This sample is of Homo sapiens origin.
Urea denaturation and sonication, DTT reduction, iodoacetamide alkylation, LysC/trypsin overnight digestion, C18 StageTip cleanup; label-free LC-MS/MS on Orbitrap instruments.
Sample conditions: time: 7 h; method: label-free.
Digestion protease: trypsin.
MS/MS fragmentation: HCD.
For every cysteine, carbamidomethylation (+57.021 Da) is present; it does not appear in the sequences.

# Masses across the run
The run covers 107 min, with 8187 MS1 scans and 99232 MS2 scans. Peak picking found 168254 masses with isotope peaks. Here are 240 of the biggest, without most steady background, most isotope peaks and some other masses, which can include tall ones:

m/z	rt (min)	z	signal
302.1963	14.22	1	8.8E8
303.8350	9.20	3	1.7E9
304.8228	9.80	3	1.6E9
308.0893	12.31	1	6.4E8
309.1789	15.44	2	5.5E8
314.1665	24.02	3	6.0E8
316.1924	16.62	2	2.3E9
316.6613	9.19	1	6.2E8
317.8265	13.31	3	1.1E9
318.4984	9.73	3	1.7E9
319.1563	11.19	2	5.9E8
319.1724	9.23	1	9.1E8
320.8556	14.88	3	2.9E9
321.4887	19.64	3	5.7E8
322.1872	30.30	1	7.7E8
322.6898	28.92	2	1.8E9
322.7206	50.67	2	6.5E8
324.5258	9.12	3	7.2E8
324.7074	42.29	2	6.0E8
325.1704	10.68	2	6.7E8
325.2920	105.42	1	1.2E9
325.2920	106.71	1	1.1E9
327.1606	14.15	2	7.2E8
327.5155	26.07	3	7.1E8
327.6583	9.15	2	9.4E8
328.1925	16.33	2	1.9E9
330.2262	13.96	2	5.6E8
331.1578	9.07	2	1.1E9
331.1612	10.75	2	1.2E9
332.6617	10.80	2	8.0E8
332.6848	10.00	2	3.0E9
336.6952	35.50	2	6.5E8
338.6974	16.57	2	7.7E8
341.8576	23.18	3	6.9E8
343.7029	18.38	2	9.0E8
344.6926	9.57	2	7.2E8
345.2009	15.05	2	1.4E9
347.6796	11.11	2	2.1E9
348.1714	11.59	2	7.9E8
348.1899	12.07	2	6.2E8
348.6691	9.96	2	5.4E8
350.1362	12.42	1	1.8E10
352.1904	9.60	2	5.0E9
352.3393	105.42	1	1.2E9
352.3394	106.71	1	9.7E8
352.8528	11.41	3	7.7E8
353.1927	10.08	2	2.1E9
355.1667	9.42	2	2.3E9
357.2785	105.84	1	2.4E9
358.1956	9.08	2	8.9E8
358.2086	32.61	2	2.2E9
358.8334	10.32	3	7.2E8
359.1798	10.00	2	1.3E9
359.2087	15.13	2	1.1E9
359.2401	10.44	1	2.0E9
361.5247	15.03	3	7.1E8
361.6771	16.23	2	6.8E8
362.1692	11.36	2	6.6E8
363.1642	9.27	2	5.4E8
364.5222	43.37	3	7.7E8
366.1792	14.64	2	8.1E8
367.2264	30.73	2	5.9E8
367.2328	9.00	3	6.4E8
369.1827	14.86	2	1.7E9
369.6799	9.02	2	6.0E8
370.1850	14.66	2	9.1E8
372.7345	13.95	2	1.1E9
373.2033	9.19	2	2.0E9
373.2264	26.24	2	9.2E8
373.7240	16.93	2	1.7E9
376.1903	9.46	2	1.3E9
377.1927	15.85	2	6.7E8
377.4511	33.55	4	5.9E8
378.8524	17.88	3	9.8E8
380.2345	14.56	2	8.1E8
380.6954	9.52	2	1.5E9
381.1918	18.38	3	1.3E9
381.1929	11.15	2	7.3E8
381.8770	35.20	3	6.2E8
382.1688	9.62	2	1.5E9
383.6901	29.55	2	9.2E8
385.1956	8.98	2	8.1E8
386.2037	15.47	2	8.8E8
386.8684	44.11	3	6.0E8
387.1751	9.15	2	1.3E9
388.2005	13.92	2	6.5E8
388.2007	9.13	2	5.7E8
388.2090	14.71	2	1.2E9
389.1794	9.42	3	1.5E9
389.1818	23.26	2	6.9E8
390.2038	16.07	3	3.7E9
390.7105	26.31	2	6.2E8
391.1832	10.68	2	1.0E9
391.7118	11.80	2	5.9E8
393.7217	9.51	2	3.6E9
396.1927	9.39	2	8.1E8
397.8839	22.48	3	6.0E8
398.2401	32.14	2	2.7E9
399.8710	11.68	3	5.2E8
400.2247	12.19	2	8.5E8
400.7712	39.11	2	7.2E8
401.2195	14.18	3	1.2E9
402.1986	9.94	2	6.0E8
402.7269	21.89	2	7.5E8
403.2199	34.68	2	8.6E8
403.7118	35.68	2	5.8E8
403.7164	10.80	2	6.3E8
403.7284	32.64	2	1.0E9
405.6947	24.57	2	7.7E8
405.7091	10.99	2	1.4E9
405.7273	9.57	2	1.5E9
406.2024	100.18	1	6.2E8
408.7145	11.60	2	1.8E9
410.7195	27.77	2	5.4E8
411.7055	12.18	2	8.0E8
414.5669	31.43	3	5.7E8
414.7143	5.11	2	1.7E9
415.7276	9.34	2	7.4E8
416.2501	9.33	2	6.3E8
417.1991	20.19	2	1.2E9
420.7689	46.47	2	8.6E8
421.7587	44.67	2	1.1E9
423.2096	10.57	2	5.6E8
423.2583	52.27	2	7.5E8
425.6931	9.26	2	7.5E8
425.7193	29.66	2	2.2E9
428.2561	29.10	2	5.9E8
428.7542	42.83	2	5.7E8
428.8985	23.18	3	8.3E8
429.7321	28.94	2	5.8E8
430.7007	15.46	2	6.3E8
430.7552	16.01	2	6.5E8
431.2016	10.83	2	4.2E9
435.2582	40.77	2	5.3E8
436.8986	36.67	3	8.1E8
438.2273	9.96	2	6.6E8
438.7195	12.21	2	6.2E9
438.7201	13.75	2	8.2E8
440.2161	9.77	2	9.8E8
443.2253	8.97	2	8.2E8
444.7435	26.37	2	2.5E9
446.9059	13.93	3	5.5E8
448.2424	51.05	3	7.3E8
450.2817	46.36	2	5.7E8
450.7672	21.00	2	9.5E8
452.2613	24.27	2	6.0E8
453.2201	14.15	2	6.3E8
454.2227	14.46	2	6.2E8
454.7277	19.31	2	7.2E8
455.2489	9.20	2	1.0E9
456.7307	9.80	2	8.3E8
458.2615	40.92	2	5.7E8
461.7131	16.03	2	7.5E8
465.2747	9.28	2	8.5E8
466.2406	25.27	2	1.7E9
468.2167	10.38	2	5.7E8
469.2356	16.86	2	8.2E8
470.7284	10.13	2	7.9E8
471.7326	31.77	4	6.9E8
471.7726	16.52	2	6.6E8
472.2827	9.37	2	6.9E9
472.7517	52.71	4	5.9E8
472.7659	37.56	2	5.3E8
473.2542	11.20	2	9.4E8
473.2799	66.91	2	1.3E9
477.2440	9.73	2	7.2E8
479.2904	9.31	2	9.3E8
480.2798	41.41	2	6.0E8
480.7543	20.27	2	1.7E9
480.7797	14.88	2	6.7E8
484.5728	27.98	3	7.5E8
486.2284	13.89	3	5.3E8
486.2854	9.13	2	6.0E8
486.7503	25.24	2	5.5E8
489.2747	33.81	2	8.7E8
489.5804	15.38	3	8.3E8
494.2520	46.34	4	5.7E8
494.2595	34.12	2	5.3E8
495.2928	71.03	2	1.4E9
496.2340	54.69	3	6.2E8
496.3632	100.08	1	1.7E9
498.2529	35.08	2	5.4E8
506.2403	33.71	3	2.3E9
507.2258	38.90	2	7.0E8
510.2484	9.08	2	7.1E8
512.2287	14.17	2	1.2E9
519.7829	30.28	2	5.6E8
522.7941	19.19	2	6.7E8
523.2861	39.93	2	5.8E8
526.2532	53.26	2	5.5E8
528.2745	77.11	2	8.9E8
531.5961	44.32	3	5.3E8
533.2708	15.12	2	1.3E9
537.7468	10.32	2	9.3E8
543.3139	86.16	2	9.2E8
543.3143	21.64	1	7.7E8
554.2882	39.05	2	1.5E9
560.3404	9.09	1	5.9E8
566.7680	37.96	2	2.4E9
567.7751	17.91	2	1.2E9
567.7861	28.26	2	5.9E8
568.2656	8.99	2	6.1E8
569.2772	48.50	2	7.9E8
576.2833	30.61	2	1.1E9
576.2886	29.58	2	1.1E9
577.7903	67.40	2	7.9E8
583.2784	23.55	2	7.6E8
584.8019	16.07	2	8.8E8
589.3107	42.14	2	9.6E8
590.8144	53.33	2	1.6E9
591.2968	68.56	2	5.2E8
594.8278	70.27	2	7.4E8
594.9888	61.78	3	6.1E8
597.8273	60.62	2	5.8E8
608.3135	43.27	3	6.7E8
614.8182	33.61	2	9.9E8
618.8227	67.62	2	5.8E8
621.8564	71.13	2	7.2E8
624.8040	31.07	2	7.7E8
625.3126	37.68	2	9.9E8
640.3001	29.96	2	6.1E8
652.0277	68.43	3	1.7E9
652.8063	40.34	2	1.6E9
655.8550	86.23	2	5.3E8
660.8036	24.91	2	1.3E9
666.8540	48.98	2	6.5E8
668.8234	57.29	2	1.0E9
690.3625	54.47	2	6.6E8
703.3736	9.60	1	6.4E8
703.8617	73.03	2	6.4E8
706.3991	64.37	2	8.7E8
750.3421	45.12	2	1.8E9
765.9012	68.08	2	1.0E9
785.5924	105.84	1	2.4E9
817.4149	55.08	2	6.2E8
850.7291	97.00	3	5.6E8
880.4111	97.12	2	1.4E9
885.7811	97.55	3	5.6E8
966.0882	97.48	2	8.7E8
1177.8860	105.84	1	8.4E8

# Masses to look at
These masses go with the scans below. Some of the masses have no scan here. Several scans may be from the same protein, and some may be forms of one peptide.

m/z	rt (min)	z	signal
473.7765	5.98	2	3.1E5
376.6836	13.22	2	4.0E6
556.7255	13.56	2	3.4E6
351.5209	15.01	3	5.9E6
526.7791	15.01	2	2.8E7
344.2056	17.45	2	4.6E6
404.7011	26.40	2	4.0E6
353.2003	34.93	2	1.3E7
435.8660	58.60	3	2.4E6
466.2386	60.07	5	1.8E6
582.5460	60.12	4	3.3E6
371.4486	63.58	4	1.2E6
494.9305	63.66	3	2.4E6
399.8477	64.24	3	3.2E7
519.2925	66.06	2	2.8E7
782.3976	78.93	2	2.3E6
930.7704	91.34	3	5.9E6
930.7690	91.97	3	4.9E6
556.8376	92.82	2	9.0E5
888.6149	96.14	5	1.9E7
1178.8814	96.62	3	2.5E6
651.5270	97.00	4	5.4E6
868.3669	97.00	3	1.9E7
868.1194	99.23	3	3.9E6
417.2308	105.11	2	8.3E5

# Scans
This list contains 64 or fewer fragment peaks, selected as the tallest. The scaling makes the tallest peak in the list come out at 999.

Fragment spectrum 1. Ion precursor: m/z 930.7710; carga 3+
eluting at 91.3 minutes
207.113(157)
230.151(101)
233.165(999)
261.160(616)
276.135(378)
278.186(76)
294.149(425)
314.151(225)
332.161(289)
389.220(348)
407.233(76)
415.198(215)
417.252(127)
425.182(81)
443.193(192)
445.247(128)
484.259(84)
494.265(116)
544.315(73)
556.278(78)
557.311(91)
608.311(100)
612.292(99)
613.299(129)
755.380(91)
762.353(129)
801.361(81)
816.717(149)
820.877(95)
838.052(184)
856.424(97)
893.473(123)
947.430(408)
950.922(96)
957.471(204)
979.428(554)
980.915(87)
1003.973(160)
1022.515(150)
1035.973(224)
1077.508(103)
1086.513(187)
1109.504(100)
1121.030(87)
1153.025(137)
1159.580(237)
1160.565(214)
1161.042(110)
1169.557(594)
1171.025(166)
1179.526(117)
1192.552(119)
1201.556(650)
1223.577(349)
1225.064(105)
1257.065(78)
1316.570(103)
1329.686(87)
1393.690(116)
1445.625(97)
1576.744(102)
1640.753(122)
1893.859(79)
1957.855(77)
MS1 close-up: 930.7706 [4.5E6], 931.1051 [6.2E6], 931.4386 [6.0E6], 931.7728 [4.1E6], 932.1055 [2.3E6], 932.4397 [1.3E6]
ID: LFQPSFLGMESCGIHETTFNSIM[Oxidation]K, 0.99
From: Actin, cytoplasmic 1 (ACTB, P60709) (or a close relative)
Identified fragments: 294.149 -> y2 +M[Oxidation]K, 407.233 -> y3 +I, 494.265 -> y4 +S, 608.311 -> y5 +N, 755.380 -> y6 +F, 856.424 -> y7 +T, 957.471 -> y8 +T, 1086.513 -> y9 +E, 1223.577 -> y10 +H, 612.292 -> y10++, 1393.690 -> y12 +GI, 1640.753 -> y14 +SC, 820.877 -> y14++, 950.922 -> y16++ +ME, 1957.855 -> y17 +G, 979.428 -> y17++, 1035.973 -> y18++ +L, 1109.504 -> y19++ +F, 1153.025 -> y20++ +S, 1201.556 -> y21++ +P, 261.160 -> b2 +LF, 389.220 -> b3 +Q, 1192.552 -> b21++, 230.151 -> y2-CH4SO, 544.315 -> y5-CH4SO, 893.473 -> y8-CH4SO, 1022.515 -> y9-CH4SO, 1159.580 -> y10-CH4SO, 1329.686 -> y12-CH4SO, 1576.744 -> y14-CH4SO, 1893.859 -> y17-CH4SO, 947.430 -> y17-CH4SO++, 1003.973 -> y18-CH4SO++, 1077.508 -> y19-CH4SO++, 1121.030 -> y20-CH4SO++, 1169.557 -> y21-CH4SO++, 1257.065 -> y22-NH3++, 556.278 -> b5-NH3, 233.165 -> a2, 276.135 -> internal FQ, 314.151 -> internal PSF-H2O, 332.161 -> internal PSF, 445.247 -> internal PSFL

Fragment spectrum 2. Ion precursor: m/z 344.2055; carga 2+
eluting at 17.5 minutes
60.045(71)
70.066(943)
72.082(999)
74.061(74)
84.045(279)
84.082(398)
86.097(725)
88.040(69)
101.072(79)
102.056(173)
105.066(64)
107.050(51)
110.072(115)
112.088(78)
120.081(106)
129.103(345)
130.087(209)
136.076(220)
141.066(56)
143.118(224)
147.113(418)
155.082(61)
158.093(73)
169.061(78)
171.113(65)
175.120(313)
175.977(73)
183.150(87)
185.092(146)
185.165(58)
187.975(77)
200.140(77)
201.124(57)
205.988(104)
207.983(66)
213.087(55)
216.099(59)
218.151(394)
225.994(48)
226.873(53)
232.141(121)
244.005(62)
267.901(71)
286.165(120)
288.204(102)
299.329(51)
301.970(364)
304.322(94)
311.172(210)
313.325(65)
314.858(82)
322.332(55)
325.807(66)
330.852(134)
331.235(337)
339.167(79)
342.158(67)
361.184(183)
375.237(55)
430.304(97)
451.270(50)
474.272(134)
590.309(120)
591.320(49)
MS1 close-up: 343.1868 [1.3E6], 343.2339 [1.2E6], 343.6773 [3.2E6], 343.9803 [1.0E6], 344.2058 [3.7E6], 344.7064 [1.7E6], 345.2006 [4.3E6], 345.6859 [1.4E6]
ID: EGAVLAK, 0.90
From: Sulfhydryl oxidase 1 (QSOX1, O00391)
Identified fragments: 147.113 -> y1 +K, 218.151 -> y2 +A, 331.235 -> y3 +L, 430.304 -> y4 +V, 129.103 -> y1-H2O, 130.087 -> y1-NH3, 200.140 -> y2-H2O, 201.124 -> y2-NH3, 169.061 -> b2-H2O, 339.167 -> b4-H2O, 102.056 -> a1, 72.082 -> immonium V, 84.045 -> immonium E-H2O, 84.082 -> immonium K-NH3, 86.097 -> immonium L/I

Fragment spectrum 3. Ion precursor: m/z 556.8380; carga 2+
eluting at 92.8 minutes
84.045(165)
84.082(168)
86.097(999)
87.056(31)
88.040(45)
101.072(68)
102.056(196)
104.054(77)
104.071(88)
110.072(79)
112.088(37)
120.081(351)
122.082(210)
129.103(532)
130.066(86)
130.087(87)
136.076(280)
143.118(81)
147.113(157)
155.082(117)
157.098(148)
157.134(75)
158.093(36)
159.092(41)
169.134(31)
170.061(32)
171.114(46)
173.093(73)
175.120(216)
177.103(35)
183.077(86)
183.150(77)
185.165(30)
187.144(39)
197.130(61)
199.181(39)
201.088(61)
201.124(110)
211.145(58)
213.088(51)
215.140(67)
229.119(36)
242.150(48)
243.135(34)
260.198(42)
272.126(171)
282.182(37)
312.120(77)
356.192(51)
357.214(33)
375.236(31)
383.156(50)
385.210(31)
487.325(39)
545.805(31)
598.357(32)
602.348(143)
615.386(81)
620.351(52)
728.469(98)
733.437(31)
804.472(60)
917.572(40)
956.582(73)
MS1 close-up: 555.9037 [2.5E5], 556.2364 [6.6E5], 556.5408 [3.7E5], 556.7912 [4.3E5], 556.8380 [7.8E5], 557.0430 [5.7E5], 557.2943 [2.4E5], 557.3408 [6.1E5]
ID: GVDLLQNLIK, 0.99
From: Arf-GAP with SH3 domain, ANK repeat and PH domain-containing protein 1 (ASAP1, Q9ULH1) (or a close relative)
Identified fragments: 147.113 -> y1 +K, 260.198 -> y2 +I, 487.325 -> y4 +NL, 615.386 -> y5 +Q, 728.469 -> y6 +L, 956.582 -> y8 +DL, 157.098 -> b2 +GV, 272.126 -> b3 +D, 385.210 -> b4 +L, 130.087 -> y1-NH3, 598.357 -> y5-NH3, 129.103 -> a2, 357.214 -> a4, 356.192 -> internal LQN, 84.045 -> immonium Q-NH3, 84.082 -> immonium K-NH3, 86.097 -> immonium L/I, 87.056 -> immonium N, 88.040 -> immonium D, 101.072 -> immonium Q

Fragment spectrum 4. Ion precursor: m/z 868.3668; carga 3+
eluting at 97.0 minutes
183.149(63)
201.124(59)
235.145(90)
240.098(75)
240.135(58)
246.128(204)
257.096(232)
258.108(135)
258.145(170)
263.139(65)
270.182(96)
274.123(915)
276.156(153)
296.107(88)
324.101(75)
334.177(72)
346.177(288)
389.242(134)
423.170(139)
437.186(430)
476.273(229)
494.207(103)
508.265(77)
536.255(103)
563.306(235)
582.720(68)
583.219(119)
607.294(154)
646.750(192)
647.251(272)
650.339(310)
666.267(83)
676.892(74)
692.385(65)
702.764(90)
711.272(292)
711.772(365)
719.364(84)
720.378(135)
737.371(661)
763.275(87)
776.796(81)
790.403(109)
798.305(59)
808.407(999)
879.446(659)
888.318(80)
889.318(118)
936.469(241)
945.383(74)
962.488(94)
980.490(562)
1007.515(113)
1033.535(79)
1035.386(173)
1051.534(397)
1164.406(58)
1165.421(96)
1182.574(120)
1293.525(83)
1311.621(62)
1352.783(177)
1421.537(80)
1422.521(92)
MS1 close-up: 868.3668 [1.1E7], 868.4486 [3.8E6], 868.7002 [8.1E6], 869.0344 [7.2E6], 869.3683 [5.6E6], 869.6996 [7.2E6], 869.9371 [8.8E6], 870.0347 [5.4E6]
ID: LCYVALDFEQEMATAASSSSLEK and an iron(III) ion in place of three protons (+52.911 Da), position not fixed by the fragments, 0.90
From: Actin, cytoplasmic 1 (ACTB, P60709) (or a close relative)
Identified fragments: 276.156 -> y2 +EK, 389.242 -> y3 +L, 476.273 -> y4 +S, 563.306 -> y5 +S, 650.339 -> y6 +S, 737.371 -> y7 +S, 808.407 -> y8 +A, 879.446 -> y9 +A, 980.490 -> y10 +T, 1051.534 -> y11 +A, 1182.574 -> y12 +M, 1311.621 -> y13 +E, 274.123 -> b2 +LC, 437.186 -> b3 +Y, 536.255 -> b4 +V, 607.294 -> b5 +A, 720.378 -> b6 +L, 888.318 -> b7 +D[Cation:Fe], 1035.386 -> b8 +F, 1421.537 -> b11 +EQE, 258.145 -> y2-H2O, 719.364 -> y7-H2O, 790.403 -> y8-H2O, 962.488 -> y10-H2O, 246.128 -> a2, 508.265 -> a4, 692.385 -> a6, 201.124 -> internal SL, 235.145 -> internal YV-CO, 240.098 -> internal EQ-H2O, 258.108 -> internal EQ, 263.139 -> internal YV, 296.107 -> internal CY-CO, 324.101 -> internal CY, 334.177 -> internal YVA, 423.170 -> internal CYV, 494.207 -> internal CYVA

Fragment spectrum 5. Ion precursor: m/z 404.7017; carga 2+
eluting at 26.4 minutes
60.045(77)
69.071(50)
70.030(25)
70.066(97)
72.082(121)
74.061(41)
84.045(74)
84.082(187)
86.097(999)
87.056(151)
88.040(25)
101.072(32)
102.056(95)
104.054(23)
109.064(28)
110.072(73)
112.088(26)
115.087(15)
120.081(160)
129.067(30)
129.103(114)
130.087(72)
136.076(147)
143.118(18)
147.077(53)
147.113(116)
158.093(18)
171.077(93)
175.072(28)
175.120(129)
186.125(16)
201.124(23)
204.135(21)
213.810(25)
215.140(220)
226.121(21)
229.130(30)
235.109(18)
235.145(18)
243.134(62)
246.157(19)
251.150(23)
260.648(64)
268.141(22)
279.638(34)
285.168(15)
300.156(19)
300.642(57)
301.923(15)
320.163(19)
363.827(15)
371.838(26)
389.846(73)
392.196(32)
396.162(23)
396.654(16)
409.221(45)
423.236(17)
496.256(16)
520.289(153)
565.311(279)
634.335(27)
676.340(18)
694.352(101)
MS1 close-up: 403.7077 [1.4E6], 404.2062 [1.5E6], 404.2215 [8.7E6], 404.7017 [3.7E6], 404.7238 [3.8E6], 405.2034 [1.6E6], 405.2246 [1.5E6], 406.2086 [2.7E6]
ID: SSNPFTR, 0.95
From: Cytochrome c oxidase assembly protein COX11, mitochondrial (COX11, Q9Y6N1)
Identified fragments: 175.120 -> y1 +R, 423.236 -> y3 +FT, 520.289 -> y4 +P, 260.648 -> y4++, 634.335 -> y5 +N, 175.072 -> b2 +SS, 158.093 -> y1-NH3, 60.045 -> a1, 147.077 -> a2, 70.066 -> immonium P, 74.061 -> immonium T, 87.056 -> immonium N, 112.088 -> immonium R-NH3, 120.081 -> immonium F
Probably co-isolated: IEGVYAR [z=2] - 243.134 -> b2, 246.157 -> y2, 300.156 -> b3, 409.221 -> y3, 565.311 -> y5, 694.352 -> y6

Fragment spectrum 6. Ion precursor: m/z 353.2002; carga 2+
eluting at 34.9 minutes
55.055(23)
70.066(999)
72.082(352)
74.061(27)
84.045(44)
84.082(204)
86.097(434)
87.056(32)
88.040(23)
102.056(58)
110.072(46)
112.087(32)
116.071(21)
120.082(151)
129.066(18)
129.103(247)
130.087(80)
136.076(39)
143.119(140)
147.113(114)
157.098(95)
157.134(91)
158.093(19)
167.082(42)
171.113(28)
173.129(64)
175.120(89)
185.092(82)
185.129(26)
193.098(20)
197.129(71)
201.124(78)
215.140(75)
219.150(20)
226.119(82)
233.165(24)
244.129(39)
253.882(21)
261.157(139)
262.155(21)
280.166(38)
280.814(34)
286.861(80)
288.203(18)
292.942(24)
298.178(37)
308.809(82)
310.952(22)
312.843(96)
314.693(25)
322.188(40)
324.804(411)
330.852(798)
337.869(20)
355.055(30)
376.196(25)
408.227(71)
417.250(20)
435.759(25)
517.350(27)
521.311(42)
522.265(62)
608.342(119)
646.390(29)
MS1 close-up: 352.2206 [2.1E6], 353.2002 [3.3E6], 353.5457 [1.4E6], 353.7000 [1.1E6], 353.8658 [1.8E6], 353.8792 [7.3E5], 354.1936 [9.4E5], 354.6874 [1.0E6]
ID: unassigned

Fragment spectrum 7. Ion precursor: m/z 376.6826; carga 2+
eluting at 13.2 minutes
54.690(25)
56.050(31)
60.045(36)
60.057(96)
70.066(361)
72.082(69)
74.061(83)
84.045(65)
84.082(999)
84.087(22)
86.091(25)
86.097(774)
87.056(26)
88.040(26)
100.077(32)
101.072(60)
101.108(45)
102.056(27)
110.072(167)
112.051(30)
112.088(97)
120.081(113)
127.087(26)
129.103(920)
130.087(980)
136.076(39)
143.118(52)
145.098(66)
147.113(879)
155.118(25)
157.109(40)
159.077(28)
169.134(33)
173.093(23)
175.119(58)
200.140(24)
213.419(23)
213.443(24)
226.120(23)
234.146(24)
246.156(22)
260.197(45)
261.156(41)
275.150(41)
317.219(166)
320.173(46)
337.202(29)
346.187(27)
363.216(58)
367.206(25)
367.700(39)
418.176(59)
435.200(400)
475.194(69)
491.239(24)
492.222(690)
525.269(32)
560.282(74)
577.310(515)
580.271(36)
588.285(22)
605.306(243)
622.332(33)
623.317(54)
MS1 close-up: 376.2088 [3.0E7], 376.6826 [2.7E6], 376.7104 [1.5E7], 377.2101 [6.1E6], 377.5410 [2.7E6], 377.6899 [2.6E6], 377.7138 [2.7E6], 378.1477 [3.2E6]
ID: no confident match

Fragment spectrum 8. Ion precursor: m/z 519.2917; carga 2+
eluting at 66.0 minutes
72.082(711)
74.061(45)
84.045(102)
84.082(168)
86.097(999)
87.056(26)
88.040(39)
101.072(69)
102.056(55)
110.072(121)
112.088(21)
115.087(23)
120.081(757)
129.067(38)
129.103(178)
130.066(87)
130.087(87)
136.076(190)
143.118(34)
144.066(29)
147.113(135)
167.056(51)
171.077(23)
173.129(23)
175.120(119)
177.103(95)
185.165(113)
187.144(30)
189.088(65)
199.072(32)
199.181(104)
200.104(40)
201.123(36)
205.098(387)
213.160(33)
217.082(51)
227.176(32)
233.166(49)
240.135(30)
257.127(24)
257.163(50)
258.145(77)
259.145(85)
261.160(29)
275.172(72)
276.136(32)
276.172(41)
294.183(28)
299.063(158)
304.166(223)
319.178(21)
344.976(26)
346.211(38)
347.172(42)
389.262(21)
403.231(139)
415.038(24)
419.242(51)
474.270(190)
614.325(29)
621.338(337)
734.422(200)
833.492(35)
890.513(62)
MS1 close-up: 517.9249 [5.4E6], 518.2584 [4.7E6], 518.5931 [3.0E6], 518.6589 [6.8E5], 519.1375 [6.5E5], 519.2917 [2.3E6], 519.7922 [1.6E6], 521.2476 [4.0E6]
ID: FGVIFAGAQK, 0.99
From: Phosphoserine aminotransferase (PSAT1, Q9Y617)
Identified fragments: 147.113 -> y1 +K, 275.172 -> y2 +Q, 346.211 -> y3 +A, 403.231 -> y4 +G, 474.270 -> y5 +A, 621.338 -> y6 +F, 734.422 -> y7 +I, 833.492 -> y8 +V, 890.513 -> y9 +G, 205.098 -> b2 +FG, 304.166 -> b3 +V, 129.103 -> y1-H2O, 130.087 -> y1-NH3, 257.163 -> y2-H2O, 258.145 -> y2-NH3, 177.103 -> a2, 276.172 -> a3, 129.067 -> internal AG, 185.165 -> internal VI-CO, 200.104 -> internal AQ, 213.160 -> internal VI, 233.166 -> internal IF-CO, 257.127 -> internal GAQ, 261.160 -> internal IF, 276.136 -> internal FAG, 347.172 -> internal FAGA, 72.082 -> immonium V, 84.045 -> immonium Q-NH3, 84.082 -> immonium K-NH3, 86.097 -> immonium L/I, 101.072 -> immonium Q, 120.081 -> immonium F

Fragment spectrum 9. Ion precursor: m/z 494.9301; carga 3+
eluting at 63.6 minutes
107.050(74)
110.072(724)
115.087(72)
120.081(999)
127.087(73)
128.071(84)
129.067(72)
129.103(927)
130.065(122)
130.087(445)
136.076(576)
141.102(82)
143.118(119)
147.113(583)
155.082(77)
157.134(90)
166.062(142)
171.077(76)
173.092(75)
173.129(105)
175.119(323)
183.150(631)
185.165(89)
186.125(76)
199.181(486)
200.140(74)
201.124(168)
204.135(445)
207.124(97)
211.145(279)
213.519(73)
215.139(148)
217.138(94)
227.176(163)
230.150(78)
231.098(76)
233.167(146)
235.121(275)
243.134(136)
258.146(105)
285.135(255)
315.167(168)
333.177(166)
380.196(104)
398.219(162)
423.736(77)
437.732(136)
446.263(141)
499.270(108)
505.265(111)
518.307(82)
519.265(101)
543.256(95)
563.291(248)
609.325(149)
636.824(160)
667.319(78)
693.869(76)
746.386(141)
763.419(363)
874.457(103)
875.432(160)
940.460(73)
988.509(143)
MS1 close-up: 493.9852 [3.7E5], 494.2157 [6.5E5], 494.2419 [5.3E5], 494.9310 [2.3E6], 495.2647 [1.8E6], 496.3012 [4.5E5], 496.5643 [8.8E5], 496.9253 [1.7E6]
ID: PLFHLEHYIEGK, 0.99
From: Eukaryotic elongation factor 2 kinase (EEF2K, O00418)
Identified fragments: 147.113 -> y1 +K, 204.135 -> y2 +G, 333.177 -> y3 +E, 446.263 -> y4 +I, 609.325 -> y5 +Y, 746.386 -> y6 +H, 875.432 -> y7 +E, 988.509 -> y8 +L, 563.291 -> y9++ +H, 636.824 -> y10++ +F, 211.145 -> b2 +PL, 874.457 -> b7, 437.732 -> b7++, 519.265 -> b8++ +Y, 129.103 -> y1-H2O, 130.087 -> y1-NH3, 186.125 -> y2-H2O, 315.167 -> y3-H2O, 183.150 -> a2, 215.139 -> internal LE-CO, 243.134 -> internal LE, 285.135 -> internal FH, 380.196 -> internal HLE, 398.219 -> internal LFH, 543.256 -> internal LEHY, 110.072 -> immonium H, 120.081 -> immonium F, 136.076 -> immonium Y

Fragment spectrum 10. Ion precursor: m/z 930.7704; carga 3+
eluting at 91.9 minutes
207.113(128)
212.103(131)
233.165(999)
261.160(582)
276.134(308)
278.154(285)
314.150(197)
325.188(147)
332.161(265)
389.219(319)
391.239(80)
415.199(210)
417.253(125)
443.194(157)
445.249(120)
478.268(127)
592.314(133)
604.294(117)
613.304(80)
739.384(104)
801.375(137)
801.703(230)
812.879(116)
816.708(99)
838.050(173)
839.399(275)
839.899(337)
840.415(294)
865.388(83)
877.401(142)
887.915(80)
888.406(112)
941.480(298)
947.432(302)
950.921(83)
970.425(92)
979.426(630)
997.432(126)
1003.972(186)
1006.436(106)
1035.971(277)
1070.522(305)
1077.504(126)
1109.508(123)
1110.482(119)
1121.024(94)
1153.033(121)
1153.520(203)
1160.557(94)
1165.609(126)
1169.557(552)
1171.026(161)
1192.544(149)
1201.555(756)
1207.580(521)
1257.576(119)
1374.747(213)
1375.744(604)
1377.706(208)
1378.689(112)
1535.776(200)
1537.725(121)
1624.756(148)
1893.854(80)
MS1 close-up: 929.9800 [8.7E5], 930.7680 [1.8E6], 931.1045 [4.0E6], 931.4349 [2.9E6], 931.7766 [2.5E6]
Same precursor as scan 1. A modification may sit on another residue here, which would move the fragments between the two sites. Shared peaks include that scan's b2, b3, y16++, y17++, y18++, y19++, y20++ and y21++.
ID: LFQPSFLGM[Oxidation]ESCGIHETTFNSIMK, 0.99
From: Actin, cytoplasmic 1 (ACTB, P60709) (or a close relative)
Identified fragments: 278.154 -> y2 +MK, 391.239 -> y3 +I, 478.268 -> y4 +S, 592.314 -> y5 +N, 739.384 -> y6 +F, 941.480 -> y8 +TT, 1070.522 -> y9 +E, 1207.580 -> y10 +H, 604.294 -> y10++, 1537.725 -> y13 +CGI, 1624.756 -> y14 +S, 812.879 -> y14++, 877.401 -> y15++ +E, 950.921 -> y16++ +M[Oxidation], 979.426 -> y17++ +G, 1035.971 -> y18++ +L, 1109.508 -> y19++ +F, 1153.033 -> y20++ +S, 1201.555 -> y21++ +P, 261.160 -> b2 +LF, 389.219 -> b3 +Q, 1893.854 -> y17-CH4SO, 947.432 -> y17-CH4SO++, 970.425 -> y17-H2O++, 1003.972 -> y18-CH4SO++, 1077.504 -> y19-CH4SO++, 1121.024 -> y20-CH4SO++, 1169.557 -> y21-CH4SO++, 1192.544 -> y21-H2O++, 233.165 -> a2, 276.134 -> internal FQ, 314.150 -> internal PSF-H2O, 332.161 -> internal PSF, 445.249 -> internal PSFL

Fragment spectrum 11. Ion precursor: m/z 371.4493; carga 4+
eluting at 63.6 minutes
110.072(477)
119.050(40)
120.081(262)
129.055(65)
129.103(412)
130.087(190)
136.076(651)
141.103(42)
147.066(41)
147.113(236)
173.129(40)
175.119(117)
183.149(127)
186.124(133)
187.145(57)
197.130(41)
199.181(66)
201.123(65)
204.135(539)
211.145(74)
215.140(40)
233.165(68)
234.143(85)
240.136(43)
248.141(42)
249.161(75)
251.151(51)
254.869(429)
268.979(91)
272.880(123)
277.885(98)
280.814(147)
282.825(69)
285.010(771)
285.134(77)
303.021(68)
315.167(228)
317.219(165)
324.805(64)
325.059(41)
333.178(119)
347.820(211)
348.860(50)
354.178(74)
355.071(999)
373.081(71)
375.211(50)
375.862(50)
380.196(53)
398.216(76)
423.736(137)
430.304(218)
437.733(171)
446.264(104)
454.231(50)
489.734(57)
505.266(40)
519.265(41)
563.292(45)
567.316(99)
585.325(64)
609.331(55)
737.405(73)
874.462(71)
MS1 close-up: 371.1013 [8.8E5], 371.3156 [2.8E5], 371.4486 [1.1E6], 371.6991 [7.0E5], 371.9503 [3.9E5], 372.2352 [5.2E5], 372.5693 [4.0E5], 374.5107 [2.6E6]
Same neutral mass as scan 9, in a different charge state and at about the same time. Recurring here: scan 9's b7++, b8++, y1, y2, y3, y4, y5 and y9++.
ID: PLFHLEHYIEGK, 0.99
From: Eukaryotic elongation factor 2 kinase (EEF2K, O00418)
Identified fragments: 147.113 -> y1 +K, 204.135 -> y2 +G, 333.178 -> y3 +E, 446.264 -> y4 +I, 609.331 -> y5 +Y, 563.292 -> y9++, 375.862 -> y9+++, 211.145 -> b2 +PL, 248.141 -> b4++ +FH, 737.405 -> b6 +LE, 874.462 -> b7 +H, 437.733 -> b7++, 519.265 -> b8++ +Y, 129.103 -> y1-H2O, 130.087 -> y1-NH3, 186.124 -> y2-H2O, 315.167 -> y3-H2O, 183.149 -> a2, 380.196 -> internal HLE, 110.072 -> immonium H, 120.081 -> immonium F, 136.076 -> immonium Y

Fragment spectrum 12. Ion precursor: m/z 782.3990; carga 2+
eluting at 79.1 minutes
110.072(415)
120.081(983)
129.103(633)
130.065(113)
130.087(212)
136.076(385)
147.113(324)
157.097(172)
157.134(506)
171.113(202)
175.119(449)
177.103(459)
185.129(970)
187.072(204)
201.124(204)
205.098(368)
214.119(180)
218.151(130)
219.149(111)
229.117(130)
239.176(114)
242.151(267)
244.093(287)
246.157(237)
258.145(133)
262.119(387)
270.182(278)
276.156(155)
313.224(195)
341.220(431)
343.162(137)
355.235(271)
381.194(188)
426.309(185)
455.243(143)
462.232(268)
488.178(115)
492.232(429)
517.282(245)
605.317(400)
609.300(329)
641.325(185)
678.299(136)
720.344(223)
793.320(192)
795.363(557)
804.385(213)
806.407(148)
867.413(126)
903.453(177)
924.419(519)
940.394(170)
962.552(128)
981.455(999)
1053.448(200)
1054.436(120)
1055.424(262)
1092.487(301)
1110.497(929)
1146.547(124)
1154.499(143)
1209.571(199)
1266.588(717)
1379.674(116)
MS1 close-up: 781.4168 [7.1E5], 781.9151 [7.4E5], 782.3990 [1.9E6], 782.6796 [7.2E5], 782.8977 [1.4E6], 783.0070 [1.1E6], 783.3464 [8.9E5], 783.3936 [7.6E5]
ID: LAIGVEGGFDLSEEK, 0.99
From: Ubiquitin carboxyl-terminal hydrolase 5 (USP5, P45974)
Identified fragments: 147.113 -> y1 +K, 276.156 -> y2 +E, 492.232 -> y4 +SE, 605.317 -> y5 +L, 720.344 -> y6 +D, 867.413 -> y7 +F, 981.455 -> y9 +GG, 1110.497 -> y10 +E, 1209.571 -> y11 +V, 1266.588 -> y12 +G, 1379.674 -> y13 +I, 185.129 -> b2 +LA, 355.235 -> b4 +IG, 129.103 -> y1-H2O, 130.087 -> y1-NH3, 258.145 -> y2-H2O, 1092.487 -> y10-H2O, 157.134 -> a2, 157.097 -> internal GV, 171.113 -> internal IG, 177.103 -> internal GF-CO, 187.072 -> internal EG, 201.124 -> internal LS, 205.098 -> internal GF, 229.117 -> internal VE, 242.151 -> internal AIG, 244.093 -> internal EGG, 262.119 -> internal GGF, 270.182 -> internal IGV, 341.220 -> internal AIGV, 343.162 -> internal GVEG, 120.081 -> immonium F
Probably co-isolated: AFVHWYVGEGM[Oxidation]EEGEFSEAR [z=3] - 175.119 -> y1, 246.157 -> y2, 455.243 -> b4, 462.232 -> y4, 609.300 -> y5, 641.325 -> b5, 795.363 -> y7, 804.385 -> b6, 903.453 -> b7, 1053.448 -> y9, 1146.547 -> b10

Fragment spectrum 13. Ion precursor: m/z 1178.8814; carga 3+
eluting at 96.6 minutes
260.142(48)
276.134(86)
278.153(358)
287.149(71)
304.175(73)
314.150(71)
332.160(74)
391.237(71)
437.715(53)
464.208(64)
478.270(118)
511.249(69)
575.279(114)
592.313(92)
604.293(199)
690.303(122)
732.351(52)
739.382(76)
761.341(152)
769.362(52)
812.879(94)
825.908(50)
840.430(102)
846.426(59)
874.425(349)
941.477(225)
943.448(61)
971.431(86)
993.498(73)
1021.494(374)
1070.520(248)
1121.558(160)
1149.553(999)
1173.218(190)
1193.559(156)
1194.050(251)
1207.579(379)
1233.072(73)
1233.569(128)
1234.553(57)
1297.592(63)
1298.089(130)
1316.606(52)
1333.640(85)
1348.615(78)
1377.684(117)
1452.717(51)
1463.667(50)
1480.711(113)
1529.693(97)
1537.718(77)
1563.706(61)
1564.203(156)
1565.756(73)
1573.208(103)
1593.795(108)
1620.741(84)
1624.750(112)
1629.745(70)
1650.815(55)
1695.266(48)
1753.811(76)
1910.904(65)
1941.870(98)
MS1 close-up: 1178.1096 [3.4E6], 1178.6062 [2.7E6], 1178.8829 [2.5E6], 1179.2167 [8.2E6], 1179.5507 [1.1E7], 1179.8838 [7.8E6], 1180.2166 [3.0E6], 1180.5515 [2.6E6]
Compared with scan 10, the neutral mass is about 744.33 Da heavier. The peaks in common include scan 10's y6, y8, y9, y10, y10++, y13, y14 and y14++.
ID: FRCPEALFQPSFLGMESCGIHETTFNSIMK, 0.99
From: Actin, cytoplasmic 1 (ACTB, P60709) (or a close relative)
Identified fragments: 278.153 -> y2 +MK, 391.237 -> y3 +I, 478.270 -> y4 +S, 592.313 -> y5 +N, 739.382 -> y6 +F, 840.430 -> y7 +T, 941.477 -> y8 +T, 1070.520 -> y9 +E, 1207.579 -> y10 +H, 604.293 -> y10++, 1377.684 -> y12 +GI, 1537.718 -> y13 +C, 769.362 -> y13++, 1624.750 -> y14 +S, 812.879 -> y14++, 1941.870 -> y17 +GME, 971.431 -> y17++, 1193.559 -> y21++, 304.175 -> b2 +FR, 464.208 -> b3 +C, 690.303 -> b5 +PE, 761.341 -> b6 +A, 874.425 -> b7 +L, 437.715 -> b7++, 1021.494 -> b8 +F, 511.249 -> b8++, 1149.553 -> b9 +Q, 575.279 -> b9++, 1333.640 -> b11 +PS, 1480.711 -> b12 +F, 1593.795 -> b13 +L, 1650.815 -> b14 +G, 825.908 -> b14++, 1910.904 -> b16 +ME, 1233.072 -> b21++, 1297.592 -> b22++ +E, 260.142 -> y2-H2O, 287.149 -> b2-NH3, 1316.606 -> b11-NH3, 732.351 -> b12-NH3++, 1563.706 -> b27-H2O++, 1564.203 -> b27-NH3++, 1620.741 -> b28-NH3++, 846.426 -> a7, 993.498 -> a8, 1121.558 -> a9, 1452.717 -> a12, 1173.218 -> precursor-NH3+++, 276.134 -> internal FQ, 314.150 -> internal PSF-H2O, 332.160 -> internal PSF, 1233.569 -> b21++ isotope, 1298.089 -> b22++ isotope

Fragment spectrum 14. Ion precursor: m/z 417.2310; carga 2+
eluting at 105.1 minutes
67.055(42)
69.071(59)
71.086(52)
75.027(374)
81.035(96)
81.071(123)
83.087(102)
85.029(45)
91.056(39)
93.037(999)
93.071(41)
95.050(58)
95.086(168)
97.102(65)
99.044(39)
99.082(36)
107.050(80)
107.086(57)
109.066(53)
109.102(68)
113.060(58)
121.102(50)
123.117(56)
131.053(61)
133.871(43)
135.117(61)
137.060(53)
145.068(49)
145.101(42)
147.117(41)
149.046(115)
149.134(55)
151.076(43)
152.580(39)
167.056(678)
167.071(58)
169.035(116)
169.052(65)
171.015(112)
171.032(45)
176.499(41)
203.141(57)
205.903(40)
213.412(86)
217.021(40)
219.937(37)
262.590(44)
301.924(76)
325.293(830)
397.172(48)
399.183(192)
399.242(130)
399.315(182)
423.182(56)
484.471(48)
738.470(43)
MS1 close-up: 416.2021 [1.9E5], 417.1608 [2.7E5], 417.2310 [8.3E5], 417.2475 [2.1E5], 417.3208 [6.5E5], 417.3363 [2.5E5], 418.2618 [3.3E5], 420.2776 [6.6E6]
ID: VPDSLFR, 0.60; else something else, 0.40
From: Tudor domain-containing protein 6 (TDRD6, O60522), if the peptide is right
Identified fragments: 399.183 -> b4

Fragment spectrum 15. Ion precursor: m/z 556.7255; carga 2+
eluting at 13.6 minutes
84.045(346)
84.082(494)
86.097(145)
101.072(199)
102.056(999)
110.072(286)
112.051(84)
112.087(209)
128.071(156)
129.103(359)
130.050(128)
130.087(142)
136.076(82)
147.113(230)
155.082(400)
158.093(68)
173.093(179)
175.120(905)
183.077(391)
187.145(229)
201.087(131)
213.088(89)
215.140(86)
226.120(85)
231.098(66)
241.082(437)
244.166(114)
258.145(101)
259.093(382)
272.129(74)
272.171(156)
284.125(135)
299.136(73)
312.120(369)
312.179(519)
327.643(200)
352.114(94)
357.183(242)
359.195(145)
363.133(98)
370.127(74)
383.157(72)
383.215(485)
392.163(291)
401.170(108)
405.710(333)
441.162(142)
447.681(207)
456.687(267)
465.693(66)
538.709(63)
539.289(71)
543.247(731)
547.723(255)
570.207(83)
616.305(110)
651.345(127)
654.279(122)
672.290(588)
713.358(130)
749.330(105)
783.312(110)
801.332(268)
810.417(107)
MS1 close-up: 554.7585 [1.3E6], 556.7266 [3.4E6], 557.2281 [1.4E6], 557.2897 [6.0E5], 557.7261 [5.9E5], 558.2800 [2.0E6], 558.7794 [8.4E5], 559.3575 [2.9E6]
ID: [Gln->pyro-Glu]-QAEEECAHR, 0.99
From: Deoxynucleotidyltransferase terminal-interacting protein 1 (DNTTIP1, Q9H147)
Identified fragments: 175.120 -> y1 +R, 312.179 -> y2 +H, 383.215 -> y3 +A, 543.247 -> y4 +C, 272.129 -> y4++, 672.290 -> y5 +E, 801.332 -> y6 +E, 401.170 -> y6++, 465.693 -> y7++ +E, 183.077 -> b2 +[Gln->pyro-Glu]-QA, 312.120 -> b3 +E, 441.162 -> b4 +E, 570.207 -> b5 +E, 158.093 -> y1-NH3, 654.279 -> y5-H2O, 327.643 -> y5-H2O++, 392.163 -> y6-H2O++, 456.687 -> y7-H2O++, 84.045 -> a1, 155.082 -> a2, 284.125 -> a3, 547.723 -> precursor-H2O++, 173.093 -> internal AE-CO, 201.087 -> internal AE, 231.098 -> internal EE-CO, 241.082 -> internal EE-H2O, 259.093 -> internal EE, 101.072 -> immonium Q, 102.056 -> immonium E, 110.072 -> immonium H, 112.087 -> immonium R-NH3

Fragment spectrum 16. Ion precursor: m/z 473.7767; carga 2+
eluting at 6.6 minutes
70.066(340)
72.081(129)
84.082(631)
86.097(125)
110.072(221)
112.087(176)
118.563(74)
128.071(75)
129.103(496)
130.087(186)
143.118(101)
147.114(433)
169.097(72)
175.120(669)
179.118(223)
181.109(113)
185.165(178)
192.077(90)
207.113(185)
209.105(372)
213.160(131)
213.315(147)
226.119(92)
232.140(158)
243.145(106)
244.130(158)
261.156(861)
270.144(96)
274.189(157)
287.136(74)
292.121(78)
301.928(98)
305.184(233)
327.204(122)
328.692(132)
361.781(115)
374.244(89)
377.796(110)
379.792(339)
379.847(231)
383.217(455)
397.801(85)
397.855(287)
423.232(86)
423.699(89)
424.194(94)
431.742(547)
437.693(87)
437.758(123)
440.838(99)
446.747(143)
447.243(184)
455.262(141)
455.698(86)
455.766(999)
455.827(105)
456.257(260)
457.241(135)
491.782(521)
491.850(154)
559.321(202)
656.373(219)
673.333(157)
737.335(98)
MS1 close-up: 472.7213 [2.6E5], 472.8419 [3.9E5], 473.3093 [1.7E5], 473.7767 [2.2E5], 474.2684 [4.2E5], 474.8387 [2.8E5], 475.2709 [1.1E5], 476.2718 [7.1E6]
ID: not identified

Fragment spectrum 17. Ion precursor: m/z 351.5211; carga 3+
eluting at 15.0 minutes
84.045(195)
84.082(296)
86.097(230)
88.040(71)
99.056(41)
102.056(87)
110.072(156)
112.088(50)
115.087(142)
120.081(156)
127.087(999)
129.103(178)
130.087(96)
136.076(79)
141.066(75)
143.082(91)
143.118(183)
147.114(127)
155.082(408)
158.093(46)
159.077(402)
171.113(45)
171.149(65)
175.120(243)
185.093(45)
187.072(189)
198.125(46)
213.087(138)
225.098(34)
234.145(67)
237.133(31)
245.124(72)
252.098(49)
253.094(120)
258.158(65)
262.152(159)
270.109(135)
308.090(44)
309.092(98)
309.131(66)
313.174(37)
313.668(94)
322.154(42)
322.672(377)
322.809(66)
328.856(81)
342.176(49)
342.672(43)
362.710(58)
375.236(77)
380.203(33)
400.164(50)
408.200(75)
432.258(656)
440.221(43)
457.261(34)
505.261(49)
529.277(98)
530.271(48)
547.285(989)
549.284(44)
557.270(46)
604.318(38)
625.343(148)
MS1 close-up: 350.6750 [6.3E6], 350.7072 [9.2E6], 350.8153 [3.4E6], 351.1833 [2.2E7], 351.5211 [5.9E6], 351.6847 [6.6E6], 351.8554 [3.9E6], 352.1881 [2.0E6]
ID: DAAAVGNHVAK, 0.90
From: NEDD8-activating enzyme E1 regulatory subunit (NAE1, Q13564)
Identified fragments: 147.114 -> y1 +K, 625.343 -> y6, 313.174 -> y6++, 362.710 -> y7++ +V, 187.072 -> b2 +DA, 129.103 -> y1-H2O, 130.087 -> y1-NH3, 88.040 -> a1, 159.077 -> a2, 84.082 -> immonium K-NH3, 110.072 -> immonium H

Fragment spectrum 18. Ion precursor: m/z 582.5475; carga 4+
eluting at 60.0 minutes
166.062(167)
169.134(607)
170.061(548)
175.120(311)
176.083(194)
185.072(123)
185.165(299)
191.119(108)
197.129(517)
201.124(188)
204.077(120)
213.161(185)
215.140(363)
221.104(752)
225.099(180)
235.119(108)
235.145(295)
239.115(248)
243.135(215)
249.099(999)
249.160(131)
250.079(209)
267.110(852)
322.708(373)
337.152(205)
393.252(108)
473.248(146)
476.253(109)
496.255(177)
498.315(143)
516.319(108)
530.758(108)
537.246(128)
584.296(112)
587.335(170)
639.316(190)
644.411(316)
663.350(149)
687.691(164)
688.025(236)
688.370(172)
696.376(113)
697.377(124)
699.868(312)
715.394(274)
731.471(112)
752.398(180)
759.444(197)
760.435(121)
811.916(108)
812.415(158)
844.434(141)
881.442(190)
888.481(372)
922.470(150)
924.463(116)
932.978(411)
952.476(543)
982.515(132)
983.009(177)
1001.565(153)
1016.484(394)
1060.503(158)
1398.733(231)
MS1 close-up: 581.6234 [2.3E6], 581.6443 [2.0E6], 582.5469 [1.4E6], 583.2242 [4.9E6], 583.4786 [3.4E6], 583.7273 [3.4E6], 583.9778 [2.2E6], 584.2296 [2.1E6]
ID: EHPVIESHPDNALEDLRLDK, 0.90
From: NEDD8-activating enzyme E1 regulatory subunit (NAE1, Q13564)
Identified fragments: 644.411 -> y5, 322.708 -> y5++, 759.444 -> y6 +D, 888.481 -> y7 +E, 1001.565 -> y8 +L, 1398.733 -> y12, 699.868 -> y12++, 811.916 -> y14++ +SH, 932.978 -> y16++ +IE, 982.515 -> y17++ +V, 687.691 -> y18+++ +P, 267.110 -> b2 +EH, 924.463 -> y16-NH3++, 249.099 -> b2-H2O, 239.115 -> a2, 663.350 -> internal PVIESH, 688.025 -> y18+++ isotope, 812.415 -> y14++ isotope, 983.009 -> y17++ isotope

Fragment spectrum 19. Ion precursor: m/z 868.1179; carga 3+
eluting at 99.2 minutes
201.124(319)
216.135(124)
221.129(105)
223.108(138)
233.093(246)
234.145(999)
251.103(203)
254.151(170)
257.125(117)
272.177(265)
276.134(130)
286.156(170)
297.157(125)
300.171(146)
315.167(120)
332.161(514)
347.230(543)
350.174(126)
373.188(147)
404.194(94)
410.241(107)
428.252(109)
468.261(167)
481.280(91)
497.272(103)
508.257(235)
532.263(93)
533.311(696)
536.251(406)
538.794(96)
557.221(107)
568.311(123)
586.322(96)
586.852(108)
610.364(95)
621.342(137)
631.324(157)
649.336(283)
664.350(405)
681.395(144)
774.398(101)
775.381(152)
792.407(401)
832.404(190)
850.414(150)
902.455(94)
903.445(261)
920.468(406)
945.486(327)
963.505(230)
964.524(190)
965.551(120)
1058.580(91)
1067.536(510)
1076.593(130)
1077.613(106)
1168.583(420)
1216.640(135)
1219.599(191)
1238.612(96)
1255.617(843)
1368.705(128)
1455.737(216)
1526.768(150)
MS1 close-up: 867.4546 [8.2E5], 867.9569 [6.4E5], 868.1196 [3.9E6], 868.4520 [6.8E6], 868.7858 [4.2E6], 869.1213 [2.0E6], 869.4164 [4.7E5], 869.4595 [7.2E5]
ID: YSVWIGGSILASLSTFQQMWISK, 0.99
From: Actin, cytoplasmic 1 (ACTB, P60709) (or a close relative)
Identified fragments: 234.145 -> y2 +SK, 347.230 -> y3 +I, 533.311 -> y4 +W, 664.350 -> y5 +M, 792.407 -> y6 +Q, 920.468 -> y7 +Q, 1067.536 -> y8 +F, 1168.583 -> y9 +T, 1255.617 -> y10 +S, 1368.705 -> y11 +L, 1455.737 -> y12 +S, 1526.768 -> y13 +A, 251.103 -> b2 +YS, 350.174 -> b3 +V, 536.251 -> b4 +W, 649.336 -> b5 +I, 850.414 -> b8 +GGS, 963.505 -> b9 +I, 1076.593 -> b10 +L, 216.135 -> y2-H2O, 774.398 -> y6-H2O, 775.381 -> y6-NH3, 902.455 -> y7-H2O, 903.445 -> y7-NH3, 233.093 -> b2-H2O, 332.161 -> b3-H2O, 631.324 -> b5-H2O, 832.404 -> b8-H2O, 945.486 -> b9-H2O, 1058.580 -> b10-H2O, 1216.640 -> b12-H2O, 223.108 -> a2, 508.257 -> a4, 621.342 -> a5, 201.124 -> internal SI, 257.125 -> internal QQ, 272.177 -> internal WI-CO, 276.134 -> internal FQ, 286.156 -> internal VW, 300.171 -> internal WI, 315.167 -> internal IGGS, 373.188 -> internal SVW, 404.194 -> internal FQQ

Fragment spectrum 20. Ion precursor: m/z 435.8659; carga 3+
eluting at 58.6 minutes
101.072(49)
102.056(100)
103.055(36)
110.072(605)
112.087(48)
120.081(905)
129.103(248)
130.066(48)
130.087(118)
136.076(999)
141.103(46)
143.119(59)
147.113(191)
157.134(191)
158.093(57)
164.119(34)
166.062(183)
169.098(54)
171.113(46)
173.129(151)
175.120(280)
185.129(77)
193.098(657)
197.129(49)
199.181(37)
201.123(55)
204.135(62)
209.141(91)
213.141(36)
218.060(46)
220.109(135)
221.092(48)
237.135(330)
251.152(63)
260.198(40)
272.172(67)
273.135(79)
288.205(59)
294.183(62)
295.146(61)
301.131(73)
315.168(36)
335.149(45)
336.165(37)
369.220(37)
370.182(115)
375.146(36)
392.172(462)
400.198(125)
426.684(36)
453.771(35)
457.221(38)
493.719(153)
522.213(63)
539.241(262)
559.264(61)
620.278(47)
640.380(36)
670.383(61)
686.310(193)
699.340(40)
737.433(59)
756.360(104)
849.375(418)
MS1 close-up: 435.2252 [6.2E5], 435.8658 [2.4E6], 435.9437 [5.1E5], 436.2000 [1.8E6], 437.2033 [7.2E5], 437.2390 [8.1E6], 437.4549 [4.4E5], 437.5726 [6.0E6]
ID: GYVHYFFGCR, 0.99
From: Sulfhydryl oxidase 1 (QSOX1, O00391)
Identified fragments: 175.120 -> y1 +R, 335.149 -> y2 +C, 392.172 -> y3 +G, 539.241 -> y4 +F, 686.310 -> y5 +F, 849.375 -> y6 +Y, 493.719 -> y7++ +H, 221.092 -> b2 +GY, 457.221 -> b4 +VH, 620.278 -> b5 +Y, 158.093 -> y1-NH3, 375.146 -> y3-NH3, 522.213 -> y4-NH3, 220.109 -> b4-H2O++, 193.098 -> a2, 209.141 -> internal VH-CO, 218.060 -> internal GC, 237.135 -> internal VH, 273.135 -> internal HY-CO, 295.146 -> internal FF, 301.131 -> internal HY, 400.198 -> internal YVH, 110.072 -> immonium H, 112.087 -> immonium R-NH3, 120.081 -> immonium F, 136.076 -> immonium Y

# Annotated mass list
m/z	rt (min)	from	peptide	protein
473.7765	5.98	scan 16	unknown	-
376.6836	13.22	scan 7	unknown	-
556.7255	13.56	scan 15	[Gln->pyro-Glu]-QAEEECAHR	DNTTIP1
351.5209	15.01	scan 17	DAAAVGNHVAK	NAE1
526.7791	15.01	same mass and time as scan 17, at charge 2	DAAAVGNHVAK	NAE1
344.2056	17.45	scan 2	EGAVLAK	QSOX1
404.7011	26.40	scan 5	SSNPFTR	COX11
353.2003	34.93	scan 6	unknown	-
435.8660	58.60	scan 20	GYVHYFFGCR	QSOX1
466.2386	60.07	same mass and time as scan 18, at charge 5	EHPVIESHPDNALEDLRLDK	NAE1
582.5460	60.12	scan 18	EHPVIESHPDNALEDLRLDK	NAE1
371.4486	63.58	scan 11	PLFHLEHYIEGK	EEF2K
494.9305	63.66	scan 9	PLFHLEHYIEGK	EEF2K
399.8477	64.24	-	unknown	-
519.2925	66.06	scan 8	FGVIFAGAQK	PSAT1
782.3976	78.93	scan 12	LAIGVEGGFDLSEEK	USP5
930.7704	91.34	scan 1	LFQPSFLGMESCGIHETTFNSIM[Oxidation]K	ACTB (or a close relative)
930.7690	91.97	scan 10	LFQPSFLGM[Oxidation]ESCGIHETTFNSIMK	ACTB (or a close relative)
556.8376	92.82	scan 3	GVDLLQNLIK	ASAP1 (or a close relative)
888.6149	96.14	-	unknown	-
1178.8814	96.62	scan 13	FRCPEALFQPSFLGMESCGIHETTFNSIMK	ACTB (or a close relative)
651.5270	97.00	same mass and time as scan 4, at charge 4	LCYVALDFEQEMATAASSSSLEK with an iron(III) ion in place of three protons (+52.911 Da) (unlocalised)	ACTB (or a close relative)
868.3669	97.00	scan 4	LCYVALDFEQEMATAASSSSLEK with an iron(III) ion in place of three protons (+52.911 Da) (unlocalised)	ACTB (or a close relative)
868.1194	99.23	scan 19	YSVWIGGSILASLSTFQQMWISK	ACTB (or a close relative)
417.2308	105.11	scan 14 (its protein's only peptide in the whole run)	VPDSLFR (uncertain)	TDRD6, if the peptide is right (rests on one peptide)

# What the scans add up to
- Scans 1, 4, 10, 13 and 19: 4 peptides of Actin, cytoplasmic 1 (ACTB, P60709). These scans cover residues 216-238, 255-284 and 337-359 of its 375 residues. Each could also come from a close relative.
- Scans 2 and 20: 2 peptides of Sulfhydryl oxidase 1 (QSOX1, O00391). These scans cover residues 380-386 and 441-450 of its 747 residues.
- Scans 17 and 18: 2 peptides of NEDD8-activating enzyme E1 regulatory subunit (NAE1, Q13564). These scans cover residues 168-187 and 353-363 of its 534 residues.